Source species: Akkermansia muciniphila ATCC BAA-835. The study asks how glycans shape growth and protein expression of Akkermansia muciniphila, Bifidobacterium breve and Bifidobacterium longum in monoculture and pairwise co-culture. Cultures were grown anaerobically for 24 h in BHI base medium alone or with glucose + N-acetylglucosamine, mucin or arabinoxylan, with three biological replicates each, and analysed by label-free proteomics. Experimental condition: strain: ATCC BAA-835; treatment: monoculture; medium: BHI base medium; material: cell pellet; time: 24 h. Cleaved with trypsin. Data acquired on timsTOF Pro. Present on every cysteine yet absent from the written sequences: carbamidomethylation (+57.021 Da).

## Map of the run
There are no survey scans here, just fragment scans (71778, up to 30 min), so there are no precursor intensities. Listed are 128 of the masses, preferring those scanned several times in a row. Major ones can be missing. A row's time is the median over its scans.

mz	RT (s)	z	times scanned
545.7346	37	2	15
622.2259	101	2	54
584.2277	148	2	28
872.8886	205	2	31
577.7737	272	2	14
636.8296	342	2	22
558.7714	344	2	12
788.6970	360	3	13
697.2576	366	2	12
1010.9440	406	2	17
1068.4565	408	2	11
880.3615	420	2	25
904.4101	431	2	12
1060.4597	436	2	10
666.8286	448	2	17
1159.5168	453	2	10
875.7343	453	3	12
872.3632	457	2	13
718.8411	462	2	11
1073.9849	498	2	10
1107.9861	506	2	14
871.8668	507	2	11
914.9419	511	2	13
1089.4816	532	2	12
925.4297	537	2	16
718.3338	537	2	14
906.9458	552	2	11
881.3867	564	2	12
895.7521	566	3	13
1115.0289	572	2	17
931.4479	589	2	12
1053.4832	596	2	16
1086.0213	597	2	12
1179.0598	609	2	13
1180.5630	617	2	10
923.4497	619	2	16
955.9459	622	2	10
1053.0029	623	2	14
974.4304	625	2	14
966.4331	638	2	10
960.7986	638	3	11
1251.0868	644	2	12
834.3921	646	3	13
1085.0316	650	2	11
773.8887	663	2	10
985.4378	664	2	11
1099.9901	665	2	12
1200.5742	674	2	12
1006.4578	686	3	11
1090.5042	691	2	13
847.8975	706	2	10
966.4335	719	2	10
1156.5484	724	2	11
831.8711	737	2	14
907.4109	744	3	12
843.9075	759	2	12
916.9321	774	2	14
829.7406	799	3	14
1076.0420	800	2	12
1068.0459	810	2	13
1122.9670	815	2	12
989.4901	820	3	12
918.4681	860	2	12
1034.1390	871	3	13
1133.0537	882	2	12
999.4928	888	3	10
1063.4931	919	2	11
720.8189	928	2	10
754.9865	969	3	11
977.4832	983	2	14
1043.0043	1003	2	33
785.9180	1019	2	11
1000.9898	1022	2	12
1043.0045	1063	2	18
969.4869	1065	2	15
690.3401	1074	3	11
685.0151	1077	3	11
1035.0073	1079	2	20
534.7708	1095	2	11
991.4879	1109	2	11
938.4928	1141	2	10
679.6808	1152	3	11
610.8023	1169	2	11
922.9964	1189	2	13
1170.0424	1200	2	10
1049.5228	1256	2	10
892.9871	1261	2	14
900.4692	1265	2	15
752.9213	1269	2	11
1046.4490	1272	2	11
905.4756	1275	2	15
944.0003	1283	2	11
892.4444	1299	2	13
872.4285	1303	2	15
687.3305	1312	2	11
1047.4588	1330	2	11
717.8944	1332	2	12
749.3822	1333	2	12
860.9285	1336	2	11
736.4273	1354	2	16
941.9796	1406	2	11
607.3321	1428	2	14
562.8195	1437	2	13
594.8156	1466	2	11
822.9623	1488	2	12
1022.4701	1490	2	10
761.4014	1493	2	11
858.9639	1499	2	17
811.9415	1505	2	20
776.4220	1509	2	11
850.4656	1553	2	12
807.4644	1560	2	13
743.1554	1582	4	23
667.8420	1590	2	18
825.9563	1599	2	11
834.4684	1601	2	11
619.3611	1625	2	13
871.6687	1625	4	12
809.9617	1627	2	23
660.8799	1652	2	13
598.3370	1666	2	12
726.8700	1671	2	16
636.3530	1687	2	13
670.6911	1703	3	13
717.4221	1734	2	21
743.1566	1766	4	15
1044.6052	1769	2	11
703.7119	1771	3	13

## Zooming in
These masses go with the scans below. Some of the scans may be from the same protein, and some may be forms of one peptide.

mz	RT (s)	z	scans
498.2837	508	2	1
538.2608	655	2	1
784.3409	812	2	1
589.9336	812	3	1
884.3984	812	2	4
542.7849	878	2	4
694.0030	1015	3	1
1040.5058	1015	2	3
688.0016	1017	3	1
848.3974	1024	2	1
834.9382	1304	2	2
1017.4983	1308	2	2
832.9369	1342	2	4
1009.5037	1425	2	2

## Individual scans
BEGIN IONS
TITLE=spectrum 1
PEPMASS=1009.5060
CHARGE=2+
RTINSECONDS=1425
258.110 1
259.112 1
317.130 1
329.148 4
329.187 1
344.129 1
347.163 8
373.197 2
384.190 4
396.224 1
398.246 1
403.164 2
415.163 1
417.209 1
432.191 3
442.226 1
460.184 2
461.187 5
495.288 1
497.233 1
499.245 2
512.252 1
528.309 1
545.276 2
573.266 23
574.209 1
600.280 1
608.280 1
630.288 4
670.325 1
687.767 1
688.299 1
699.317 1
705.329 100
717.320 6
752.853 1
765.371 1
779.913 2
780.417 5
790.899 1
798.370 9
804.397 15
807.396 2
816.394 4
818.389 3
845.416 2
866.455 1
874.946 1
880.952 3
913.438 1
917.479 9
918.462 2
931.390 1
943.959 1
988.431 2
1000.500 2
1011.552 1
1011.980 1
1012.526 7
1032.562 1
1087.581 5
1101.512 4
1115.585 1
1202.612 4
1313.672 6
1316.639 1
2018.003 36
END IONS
Match: GAEAMIGSVDGILVPGGFGDR [0.99]
Assigned peaks: 705.329 -> y7 | 2018.003 -> prec | 573.266 -> b6 | 804.397 -> y8 | 917.479 -> y9 | 798.370 -> b9-H2O | 347.163 -> y3 | 1313.672 -> b14 | 717.320 -> b8 | 1087.581 -> y11 | 630.288 -> b7 | 329.148 -> b4 | 816.394 -> b9 | 1101.512 -> b12 | 1202.612 -> y12 | 880.952 -> y18++ | 432.191 -> a5 | 1000.500 -> prec-H2O++ | 988.431 -> b11 | 779.913 -> y16++ | 460.184 -> b5 | 403.164 -> internal AEAM | 545.276 -> a6 | 608.280 -> y6 | 699.317 -> b8-H2O | 688.299 -> y7-NH3 | 258.110 -> b3

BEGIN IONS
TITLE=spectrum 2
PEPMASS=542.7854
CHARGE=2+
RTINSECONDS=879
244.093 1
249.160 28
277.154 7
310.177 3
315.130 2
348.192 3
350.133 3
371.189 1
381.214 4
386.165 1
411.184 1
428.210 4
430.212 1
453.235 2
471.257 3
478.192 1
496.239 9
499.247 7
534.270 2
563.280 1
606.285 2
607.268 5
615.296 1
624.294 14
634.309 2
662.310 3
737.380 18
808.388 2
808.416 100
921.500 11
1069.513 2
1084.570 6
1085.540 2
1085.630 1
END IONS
Match: YIALQDAYK [0.99]
Assigned peaks: 808.416 -> y7 | 249.160 -> a2 | 737.380 -> y6 | 624.294 -> y5 | 921.500 -> y8 | 496.239 -> y4 | 277.154 -> b2 | 1084.570 -> prec | 607.268 -> y5-NH3 | 428.210 -> internal ALQD | 381.214 -> y3 | 310.177 -> y2 | 348.192 -> b3 | 350.133 -> internal DAY | 315.130 -> internal QDA | 534.270 -> prec-NH3++ | 606.285 -> y5-H2O | 244.093 -> internal QD | 478.192 -> internal QDAY

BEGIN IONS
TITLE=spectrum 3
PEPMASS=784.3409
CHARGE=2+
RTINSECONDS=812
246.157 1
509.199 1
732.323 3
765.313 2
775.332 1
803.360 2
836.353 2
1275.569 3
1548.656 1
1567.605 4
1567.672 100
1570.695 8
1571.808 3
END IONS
Match: YESFTHAGAENDAR [0.90]
Assigned peaks: 1567.672 -> prec | 1275.569 -> y12 | 732.323 -> y7 | 803.360 -> y8 | 836.353 -> b7 | 765.313 -> b6 | 775.332 -> prec-H2O++ | 509.199 -> b4-H2O | 246.157 -> y2

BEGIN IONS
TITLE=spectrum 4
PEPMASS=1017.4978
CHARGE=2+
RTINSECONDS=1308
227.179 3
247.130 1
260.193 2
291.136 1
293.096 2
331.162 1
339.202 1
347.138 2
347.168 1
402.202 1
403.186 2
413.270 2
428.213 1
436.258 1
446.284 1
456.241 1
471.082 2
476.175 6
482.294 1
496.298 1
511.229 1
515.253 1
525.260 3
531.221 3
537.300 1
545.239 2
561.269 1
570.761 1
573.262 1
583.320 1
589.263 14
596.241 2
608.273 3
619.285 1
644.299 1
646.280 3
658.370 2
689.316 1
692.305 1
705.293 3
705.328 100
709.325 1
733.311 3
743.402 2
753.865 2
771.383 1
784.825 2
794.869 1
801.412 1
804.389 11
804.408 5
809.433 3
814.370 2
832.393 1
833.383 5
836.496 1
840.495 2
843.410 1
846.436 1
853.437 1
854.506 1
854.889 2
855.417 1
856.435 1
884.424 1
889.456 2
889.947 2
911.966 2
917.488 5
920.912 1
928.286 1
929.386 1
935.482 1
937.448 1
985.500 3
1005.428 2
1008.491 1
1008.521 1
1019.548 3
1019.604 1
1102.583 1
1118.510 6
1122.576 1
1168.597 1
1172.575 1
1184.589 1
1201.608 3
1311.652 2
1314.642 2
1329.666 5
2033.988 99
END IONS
Compared with scan 1, the neutral mass is about 15.98 Da heavier. Recurring here: that scan's y3, y6, y7, y8 and y9. Shifted by that mass: that scan's b5 to 476.175, b6 to 589.263, b7 to 646.280, b8 to 733.311, b9 to 832.393.
Match: GAEAM(ox)IGSVDGILVPGGFGDR [0.99]
Assigned peaks: 705.328 -> y7 | 2033.988 -> prec | 589.263 -> b6 | 804.389 -> a9 | 476.175 -> b5 | 1329.666 -> b14 | 917.488 -> y9 | 804.408 -> y8 | 733.311 -> b8 | 646.280 -> b7 | 608.273 -> y6 | 985.500 -> prec-CH4SO++ | 531.221 -> internal PGGFGD | 1311.652 -> b14-H2O | 814.370 -> b9-H2O | 853.437 -> y17++ | 1008.491 -> prec-H2O++ | 347.168 -> y3 | 832.393 -> b9 | 561.269 -> a6 | 929.386 -> b10-H2O | 1184.589 -> y12-H2O

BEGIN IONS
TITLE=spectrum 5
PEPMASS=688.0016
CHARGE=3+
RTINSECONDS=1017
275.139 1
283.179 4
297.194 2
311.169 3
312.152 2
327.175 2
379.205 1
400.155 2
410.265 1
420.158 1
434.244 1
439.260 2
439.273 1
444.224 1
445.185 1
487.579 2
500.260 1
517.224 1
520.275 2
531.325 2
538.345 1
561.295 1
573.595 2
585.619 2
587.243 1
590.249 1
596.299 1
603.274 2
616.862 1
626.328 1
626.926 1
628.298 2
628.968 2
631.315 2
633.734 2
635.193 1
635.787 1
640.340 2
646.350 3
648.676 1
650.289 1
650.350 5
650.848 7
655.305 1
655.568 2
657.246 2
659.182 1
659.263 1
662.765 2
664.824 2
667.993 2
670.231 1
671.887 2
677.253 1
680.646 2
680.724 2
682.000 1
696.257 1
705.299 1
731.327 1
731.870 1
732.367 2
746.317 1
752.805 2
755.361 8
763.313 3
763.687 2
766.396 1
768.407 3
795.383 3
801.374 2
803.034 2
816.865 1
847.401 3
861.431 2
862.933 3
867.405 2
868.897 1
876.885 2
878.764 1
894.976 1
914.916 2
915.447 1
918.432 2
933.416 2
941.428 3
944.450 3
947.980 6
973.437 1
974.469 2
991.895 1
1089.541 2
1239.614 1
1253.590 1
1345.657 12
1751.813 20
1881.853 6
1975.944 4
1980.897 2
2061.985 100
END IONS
Match: NTIYE(-h2o)CPLDLSQDKIDR [0.60] / NT(-h2o)IYECPLDLSQDKIDR [0.30]
Localization is not certain.
Assigned peaks, taking the likeliest candidate: 2061.985 -> prec | 650.848 -> y11++ 13C | 650.350 -> y11++ | 944.450 -> b16++ | 311.169 -> b3-H2O | 763.313 -> b6 | 646.350 -> y5 | 531.325 -> y4 | 861.431 -> y7 | 603.274 -> b5 | 1089.541 -> y9 | 312.152 -> b3-NH3 | 974.469 -> y16++ | 867.405 -> y14++ | 682.000 -> prec-H2O+++ | 915.447 -> y15-NH3++ | 973.437 -> b8

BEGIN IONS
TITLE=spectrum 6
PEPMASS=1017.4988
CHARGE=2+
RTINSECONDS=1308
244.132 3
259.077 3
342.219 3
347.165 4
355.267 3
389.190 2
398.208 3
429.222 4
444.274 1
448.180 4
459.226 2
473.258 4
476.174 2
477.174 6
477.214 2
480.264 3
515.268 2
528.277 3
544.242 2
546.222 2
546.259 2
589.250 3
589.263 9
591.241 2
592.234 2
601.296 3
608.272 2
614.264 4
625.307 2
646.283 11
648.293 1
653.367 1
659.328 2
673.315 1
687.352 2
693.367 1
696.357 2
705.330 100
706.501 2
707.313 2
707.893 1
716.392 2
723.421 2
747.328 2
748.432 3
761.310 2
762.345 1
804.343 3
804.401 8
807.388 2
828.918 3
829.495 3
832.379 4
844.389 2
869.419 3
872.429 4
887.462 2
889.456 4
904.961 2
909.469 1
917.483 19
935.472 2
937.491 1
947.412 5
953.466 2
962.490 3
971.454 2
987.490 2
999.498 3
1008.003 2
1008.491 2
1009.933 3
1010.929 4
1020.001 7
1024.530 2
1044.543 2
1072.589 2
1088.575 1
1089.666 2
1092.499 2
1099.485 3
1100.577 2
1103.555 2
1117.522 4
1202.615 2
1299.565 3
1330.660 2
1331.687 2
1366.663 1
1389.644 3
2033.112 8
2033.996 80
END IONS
Same precursor as scan 4 and at about the same time. Recurring here: that scan's b6, b7, b9, y3, y6, y7, y8 and y9.
Match: GAEAM(ox)IGSVDGILVPGGFGDR [0.99]
Assigned peaks: 705.330 -> y7 | 2033.996 -> prec | 917.483 -> y9 | 646.283 -> b7 | 589.263 -> b6 | 804.401 -> y8 | 947.412 -> b10 | 832.379 -> b9 | 1117.522 -> b12 | 347.165 -> y3 | 477.214 -> y4-NH3 | 591.241 -> y6-NH3 | 953.466 -> y19++ | 476.174 -> b5 | 608.272 -> y6 | 1008.491 -> prec-H2O++ | 1202.615 -> y12

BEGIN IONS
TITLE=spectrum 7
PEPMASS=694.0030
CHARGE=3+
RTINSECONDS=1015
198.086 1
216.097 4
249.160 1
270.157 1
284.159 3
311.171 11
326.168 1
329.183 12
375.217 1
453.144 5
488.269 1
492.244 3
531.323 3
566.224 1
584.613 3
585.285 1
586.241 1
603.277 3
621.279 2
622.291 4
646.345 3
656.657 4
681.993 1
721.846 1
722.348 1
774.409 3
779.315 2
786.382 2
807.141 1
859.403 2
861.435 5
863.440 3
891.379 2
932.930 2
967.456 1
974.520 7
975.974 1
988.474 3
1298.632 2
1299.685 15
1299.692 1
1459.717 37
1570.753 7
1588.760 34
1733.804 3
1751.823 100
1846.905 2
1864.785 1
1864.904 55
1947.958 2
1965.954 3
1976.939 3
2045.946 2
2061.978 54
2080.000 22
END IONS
Match: NTIYECPLDLSQDKIDR [0.99]
Assigned peaks: 1751.823 -> y14 | 1864.904 -> y15 | 1459.717 -> y12 | 1588.760 -> y13 | 2080.000 -> prec | 329.183 -> b3 | 311.171 -> b3-H2O | 1570.753 -> y13-H2O | 974.520 -> y8 | 861.435 -> y7 | 453.144 -> internal YEC | 216.097 -> b2 | 774.409 -> y6 | 492.244 -> b4 | 1965.954 -> y16 | 1733.804 -> y14-H2O | 646.345 -> y5 | 584.613 -> y14+++ | 531.323 -> y4 | 603.277 -> b5-H2O | 1947.958 -> y16-H2O | 1846.905 -> y15-H2O | 1299.692 -> y11 | 198.086 -> b2-H2O | 566.224 -> internal IYEC | 326.168 -> internal PLD | 722.348 -> y12-NH3++ 13C | 721.846 -> y12-NH3++

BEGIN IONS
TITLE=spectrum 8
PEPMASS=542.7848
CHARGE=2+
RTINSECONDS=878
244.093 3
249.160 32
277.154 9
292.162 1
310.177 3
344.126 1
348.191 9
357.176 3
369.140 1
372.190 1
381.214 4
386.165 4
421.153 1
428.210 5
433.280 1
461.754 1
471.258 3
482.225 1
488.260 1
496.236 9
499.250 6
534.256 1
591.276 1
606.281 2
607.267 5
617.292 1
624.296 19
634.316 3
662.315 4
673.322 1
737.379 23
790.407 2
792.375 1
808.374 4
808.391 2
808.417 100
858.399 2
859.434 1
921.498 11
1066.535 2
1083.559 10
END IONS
Same precursor as scan 2 and at about the same time. Recurring here: scan 2's b3, y2, y3, y4, y5, y6, y7 and y8.
Match: YIALQDAYK [0.99]
Assigned peaks: 808.417 -> y7 | 249.160 -> a2 | 737.379 -> y6 | 624.296 -> y5 | 921.498 -> y8 | 496.236 -> y4 | 277.154 -> b2 | 348.191 -> b3 | 428.210 -> internal ALQD | 607.267 -> y5-NH3 | 381.214 -> y3 | 357.176 -> internal LQD | 244.093 -> internal QD | 310.177 -> y2 | 606.281 -> y5-H2O | 790.407 -> y7-H2O | 292.162 -> y2-H2O

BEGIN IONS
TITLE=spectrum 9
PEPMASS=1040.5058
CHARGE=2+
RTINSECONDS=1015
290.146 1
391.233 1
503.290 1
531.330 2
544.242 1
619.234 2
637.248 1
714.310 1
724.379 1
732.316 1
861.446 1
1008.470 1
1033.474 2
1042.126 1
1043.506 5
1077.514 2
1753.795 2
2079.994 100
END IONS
Match: NTIYECPLDLSQDKIDR [0.60]
Assigned peaks: 2079.994 -> prec | 531.330 -> y4 | 861.446 -> y7 | 290.146 -> y2

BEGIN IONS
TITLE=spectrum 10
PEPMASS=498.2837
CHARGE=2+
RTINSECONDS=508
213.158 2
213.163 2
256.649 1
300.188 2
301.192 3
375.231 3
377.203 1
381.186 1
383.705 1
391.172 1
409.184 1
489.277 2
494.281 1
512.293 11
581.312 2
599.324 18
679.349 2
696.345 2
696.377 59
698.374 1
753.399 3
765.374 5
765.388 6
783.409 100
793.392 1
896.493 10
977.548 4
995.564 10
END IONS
Match: VISPSHSIR [0.99]
Assigned peaks: 783.409 -> y7 | 696.377 -> y6 | 599.324 -> y5 | 512.293 -> y4 | 995.564 -> prec | 896.493 -> y8 | 375.231 -> y3 | 581.312 -> y5-H2O | 489.277 -> prec-H2O++ | 679.349 -> y6-NH3 | 213.158 -> b2 | 300.188 -> b3 | 494.281 -> y4-H2O | 409.184 -> internal SPSH | 256.649 -> y4++

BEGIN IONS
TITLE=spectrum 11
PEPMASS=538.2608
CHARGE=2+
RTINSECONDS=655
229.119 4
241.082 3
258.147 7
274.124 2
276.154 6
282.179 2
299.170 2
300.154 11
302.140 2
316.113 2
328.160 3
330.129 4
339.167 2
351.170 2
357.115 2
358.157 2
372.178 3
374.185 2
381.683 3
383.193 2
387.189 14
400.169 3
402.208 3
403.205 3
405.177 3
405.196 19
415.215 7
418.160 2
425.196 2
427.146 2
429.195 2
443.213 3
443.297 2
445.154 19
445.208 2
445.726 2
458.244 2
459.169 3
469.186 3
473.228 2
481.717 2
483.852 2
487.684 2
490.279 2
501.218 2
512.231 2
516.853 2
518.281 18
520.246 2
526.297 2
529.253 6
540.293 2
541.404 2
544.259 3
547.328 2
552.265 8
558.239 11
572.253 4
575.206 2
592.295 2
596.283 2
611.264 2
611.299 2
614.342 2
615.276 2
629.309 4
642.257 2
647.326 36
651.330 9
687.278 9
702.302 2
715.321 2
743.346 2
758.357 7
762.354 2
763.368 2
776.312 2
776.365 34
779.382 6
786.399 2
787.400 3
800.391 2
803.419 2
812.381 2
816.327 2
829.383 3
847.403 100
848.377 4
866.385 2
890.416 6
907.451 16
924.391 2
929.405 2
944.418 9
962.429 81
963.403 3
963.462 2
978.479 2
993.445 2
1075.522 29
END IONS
Match: IDAEEIEEK [0.99]
Assigned peaks: 847.403 -> y7 | 962.429 -> y8 | 647.326 -> y5 | 776.365 -> y6 | 405.196 -> y3 | 445.154 -> internal DAEE | 518.281 -> y4 | 387.189 -> y3-H2O | 300.154 -> b3 | 558.239 -> b5 | 944.418 -> y8-H2O | 258.147 -> y2-H2O | 758.357 -> y6-H2O | 529.253 -> prec-H2O++ | 276.154 -> y2 | 629.309 -> y5-H2O | 229.119 -> b2 | 330.129 -> internal AEE | 829.383 -> y7-H2O | 443.213 -> internal AEEI | 372.178 -> internal EEI | 481.717 -> y8++ | 501.218 -> internal EEIE | 316.113 -> internal DAE | 429.195 -> b4 | 929.405 -> b8

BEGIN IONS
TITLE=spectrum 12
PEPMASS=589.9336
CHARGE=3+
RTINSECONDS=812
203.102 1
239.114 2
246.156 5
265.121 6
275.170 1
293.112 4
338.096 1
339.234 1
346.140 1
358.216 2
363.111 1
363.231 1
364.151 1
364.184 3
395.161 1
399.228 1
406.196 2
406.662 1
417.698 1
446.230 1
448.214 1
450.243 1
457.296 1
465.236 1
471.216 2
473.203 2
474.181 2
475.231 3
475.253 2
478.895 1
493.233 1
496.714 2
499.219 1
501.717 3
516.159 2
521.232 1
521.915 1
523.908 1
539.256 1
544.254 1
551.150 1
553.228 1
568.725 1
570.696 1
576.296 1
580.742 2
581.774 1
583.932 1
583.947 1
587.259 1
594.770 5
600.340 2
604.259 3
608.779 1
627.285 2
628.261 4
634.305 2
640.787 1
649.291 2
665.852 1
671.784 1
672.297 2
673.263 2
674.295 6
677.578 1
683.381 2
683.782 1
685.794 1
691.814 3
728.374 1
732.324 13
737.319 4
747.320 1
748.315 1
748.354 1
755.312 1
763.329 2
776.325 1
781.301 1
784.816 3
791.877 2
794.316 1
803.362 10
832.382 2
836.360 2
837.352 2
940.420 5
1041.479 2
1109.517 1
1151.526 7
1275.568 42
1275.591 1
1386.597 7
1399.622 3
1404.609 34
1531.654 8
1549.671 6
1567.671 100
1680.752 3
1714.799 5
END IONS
Against scan 3, this peptide measures about 200.11 Da heavier. The peaks in common include that scan's y2, y7, y8 and y12.
Match: SIYESFTHAGAENDAR [0.99]
Assigned peaks: 1567.671 -> y14 | 1275.568 -> y12 | 1404.609 -> y13 | 732.324 -> y7 | 803.362 -> y8 | 1386.597 -> y13-H2O | 1549.671 -> y14-H2O | 246.156 -> y2 | 594.770 -> y11++ | 940.420 -> y9 | 293.112 -> internal YE | 604.259 -> y5 | 1680.752 -> y15 | 364.184 -> b3 | 239.114 -> internal TH | 406.196 -> internal IYE | 1041.479 -> y10 | 346.140 -> internal ESF-H2O | 583.932 -> prec-H2O+++ | 364.151 -> internal ESF | 493.233 -> b4 | 521.232 -> y10++ | 465.236 -> a4

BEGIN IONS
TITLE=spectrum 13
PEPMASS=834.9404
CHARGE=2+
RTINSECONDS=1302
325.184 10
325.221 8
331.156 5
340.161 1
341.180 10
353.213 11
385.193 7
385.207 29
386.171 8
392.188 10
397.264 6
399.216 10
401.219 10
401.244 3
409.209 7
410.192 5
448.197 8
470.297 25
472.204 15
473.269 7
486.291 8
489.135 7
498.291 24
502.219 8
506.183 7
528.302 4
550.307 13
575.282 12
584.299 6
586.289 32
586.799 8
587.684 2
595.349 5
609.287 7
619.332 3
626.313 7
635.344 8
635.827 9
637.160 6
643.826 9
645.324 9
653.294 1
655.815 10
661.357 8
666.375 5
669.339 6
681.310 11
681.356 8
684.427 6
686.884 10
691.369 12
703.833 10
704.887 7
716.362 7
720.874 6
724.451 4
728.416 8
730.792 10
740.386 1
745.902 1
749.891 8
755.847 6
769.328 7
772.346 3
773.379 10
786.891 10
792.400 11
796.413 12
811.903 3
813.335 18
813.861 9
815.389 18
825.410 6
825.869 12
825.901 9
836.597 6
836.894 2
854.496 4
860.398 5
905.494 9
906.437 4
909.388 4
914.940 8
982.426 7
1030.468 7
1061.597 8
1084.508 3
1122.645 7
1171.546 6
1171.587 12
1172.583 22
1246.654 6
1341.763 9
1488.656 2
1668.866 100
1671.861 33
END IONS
Match: LGLDVPAPNLADW(kyn)QR [0.35]
Assigned peaks: 1668.866 -> prec | 586.289 -> y10++ | 470.297 -> a5 | 498.291 -> b5 | 1171.587 -> y10 | 792.400 -> y6 | 635.827 -> y11++ | 749.891 -> y13++ | 1061.597 -> b11 | 595.349 -> b6 | 666.375 -> b7 | 906.437 -> y7

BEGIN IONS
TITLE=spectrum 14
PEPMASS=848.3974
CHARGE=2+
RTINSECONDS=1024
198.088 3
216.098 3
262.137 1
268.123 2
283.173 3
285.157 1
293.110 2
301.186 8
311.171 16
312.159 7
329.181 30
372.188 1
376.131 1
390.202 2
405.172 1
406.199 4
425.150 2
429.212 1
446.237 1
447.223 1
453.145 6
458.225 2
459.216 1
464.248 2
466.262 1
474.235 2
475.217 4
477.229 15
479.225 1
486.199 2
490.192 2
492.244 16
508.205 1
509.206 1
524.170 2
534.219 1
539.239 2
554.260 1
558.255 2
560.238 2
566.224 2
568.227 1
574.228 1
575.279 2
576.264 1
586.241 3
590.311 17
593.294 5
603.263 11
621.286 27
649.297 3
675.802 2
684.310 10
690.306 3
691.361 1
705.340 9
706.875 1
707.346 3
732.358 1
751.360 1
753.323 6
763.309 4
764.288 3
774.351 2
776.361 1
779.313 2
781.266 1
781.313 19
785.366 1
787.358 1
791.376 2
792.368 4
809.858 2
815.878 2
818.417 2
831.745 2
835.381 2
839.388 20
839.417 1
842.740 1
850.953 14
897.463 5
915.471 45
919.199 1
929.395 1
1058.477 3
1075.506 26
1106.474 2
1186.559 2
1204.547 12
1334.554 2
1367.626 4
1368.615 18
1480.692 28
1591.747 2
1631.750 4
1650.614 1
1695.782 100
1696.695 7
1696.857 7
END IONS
Compared with scan 7, this peptide measures about 384.21 Da lighter. Shared peaks include that scan's b2, b3 and b4. Moved by the same mass: scan 7's y5 to 262.137 (y2 here), y6 to 390.202 (y3 here), y7 to 477.229 (y4 here), y8 to 590.311 (y5 here), y11 to 915.471 (y8 here).
Match: NTIYECPLDLSQDK [0.99]
Assigned peaks: 1695.782 -> prec | 915.471 -> y8 | 329.181 -> b3 | 1480.692 -> y12 | 621.286 -> b5 | 1075.506 -> y9 | 839.388 -> prec-H2O++ | 781.313 -> b6 | 590.311 -> y5 | 492.244 -> b4 | 311.171 -> b3-H2O | 477.229 -> y4 | 1204.547 -> y10 | 684.310 -> y11++ | 705.340 -> y6 | 301.186 -> a3 | 312.159 -> b3-NH3 | 453.145 -> internal YEC | 753.323 -> a6 | 593.294 -> a5 | 897.463 -> y8-H2O | 475.217 -> b4-NH3 | 763.309 -> b6-H2O | 1367.626 -> y11 | 406.199 -> internal IYE | 216.098 -> b2 | 1058.477 -> y9-NH3 | 198.088 -> b2-H2O | 764.288 -> b6-NH3 | 675.802 -> y11-NH3++ | 293.110 -> internal YE | 390.202 -> y3 | 486.199 -> internal CPLD | 464.248 -> a4 | 1106.474 -> b9 | 791.376 -> y13++ | 566.224 -> internal IYEC | 818.417 -> y7 | 474.235 -> b4-H2O | 262.137 -> y2 | 372.188 -> y3-H2O | 459.216 -> y4-H2O

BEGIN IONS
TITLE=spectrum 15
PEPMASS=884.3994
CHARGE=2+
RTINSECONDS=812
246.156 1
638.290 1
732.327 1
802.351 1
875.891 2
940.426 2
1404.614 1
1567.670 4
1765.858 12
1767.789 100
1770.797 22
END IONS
Same neutral mass as scan 12, in a different charge state and at about the same time. Recurring here: that scan's y2, y7, y9, y13 and y14.
Match: SIYESFTHAGAENDAR [0.90]
Assigned peaks: 1767.789 -> prec | 1567.670 -> y14 | 875.891 -> prec-NH3++ | 940.426 -> y9 | 732.327 -> y7 | 1404.614 -> y13 | 246.156 -> y2 | 638.290 -> y12++

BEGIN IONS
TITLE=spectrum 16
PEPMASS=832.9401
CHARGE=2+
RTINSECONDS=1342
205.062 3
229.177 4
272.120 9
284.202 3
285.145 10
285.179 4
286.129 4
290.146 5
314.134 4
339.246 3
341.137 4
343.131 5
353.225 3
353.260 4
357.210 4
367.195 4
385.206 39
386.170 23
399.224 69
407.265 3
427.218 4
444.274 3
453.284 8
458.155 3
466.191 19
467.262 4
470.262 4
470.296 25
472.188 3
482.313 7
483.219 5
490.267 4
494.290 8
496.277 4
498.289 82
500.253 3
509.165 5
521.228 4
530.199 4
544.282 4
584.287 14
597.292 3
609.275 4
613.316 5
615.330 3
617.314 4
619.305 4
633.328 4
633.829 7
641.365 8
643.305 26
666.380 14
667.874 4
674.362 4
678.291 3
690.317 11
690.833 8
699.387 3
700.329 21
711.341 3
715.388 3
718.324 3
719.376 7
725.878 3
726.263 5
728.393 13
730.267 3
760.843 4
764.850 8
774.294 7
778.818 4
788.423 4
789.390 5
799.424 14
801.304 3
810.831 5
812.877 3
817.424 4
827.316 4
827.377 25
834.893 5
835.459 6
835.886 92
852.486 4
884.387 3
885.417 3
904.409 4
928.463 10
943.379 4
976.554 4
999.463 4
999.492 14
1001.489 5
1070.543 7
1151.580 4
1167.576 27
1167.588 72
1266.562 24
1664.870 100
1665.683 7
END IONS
Match: LGLDVPAPNLADWQR [0.90]
Assigned peaks: 1664.870 -> prec | 498.289 -> b5 | 1167.588 -> y10 | 399.224 -> b4 | 385.206 -> internal GLDV | 470.296 -> a5 | 999.492 -> y8 | 666.380 -> b7 | 584.287 -> y10++ | 633.829 -> y11++ | 1070.543 -> y9 | 284.202 -> b3 | 500.253 -> y8++ | 885.417 -> y7-NH3

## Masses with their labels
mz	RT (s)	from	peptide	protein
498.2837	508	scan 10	VISPSHSIR	pyrG
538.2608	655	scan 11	IDAEEIEEK	pyrG
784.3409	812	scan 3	YESFTHAGAENDAR	pyrG
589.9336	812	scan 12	SIYESFTHAGAENDAR	pyrG
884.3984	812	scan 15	SIYESFTHAGAENDAR	pyrG
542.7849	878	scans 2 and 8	YIALQDAYK	pyrG
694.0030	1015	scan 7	NTIYECPLDLSQDKIDR	pyrG
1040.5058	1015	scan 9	NTIYECPLDLSQDKIDR (uncertain)	pyrG, if the peptide is right
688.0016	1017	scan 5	NTIYE(-h2o)CPLDLSQDKIDR (site uncertain)	pyrG
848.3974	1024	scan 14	NTIYECPLDLSQDK	pyrG
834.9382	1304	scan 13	LGLDVPAPNLADW(kyn)QR (only a guess)	pyrG, if the peptide is right
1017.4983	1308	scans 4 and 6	GAEAM(ox)IGSVDGILVPGGFGDR	pyrG
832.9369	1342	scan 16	LGLDVPAPNLADWQR	pyrG
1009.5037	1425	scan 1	GAEAMIGSVDGILVPGGFGDR	pyrG

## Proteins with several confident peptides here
- Scans 1, 2, 3, 4, 5, 6, 7, 8, 10, 11, 12, 14, 15 and 16: 9 peptides of CTP synthase (pyrG, B2ULX0). These scans cover residues 243-259, 265-279, 284-292, 299-323 and 329-358 of its 535 residues. Scans 9 and 13 may belong here too.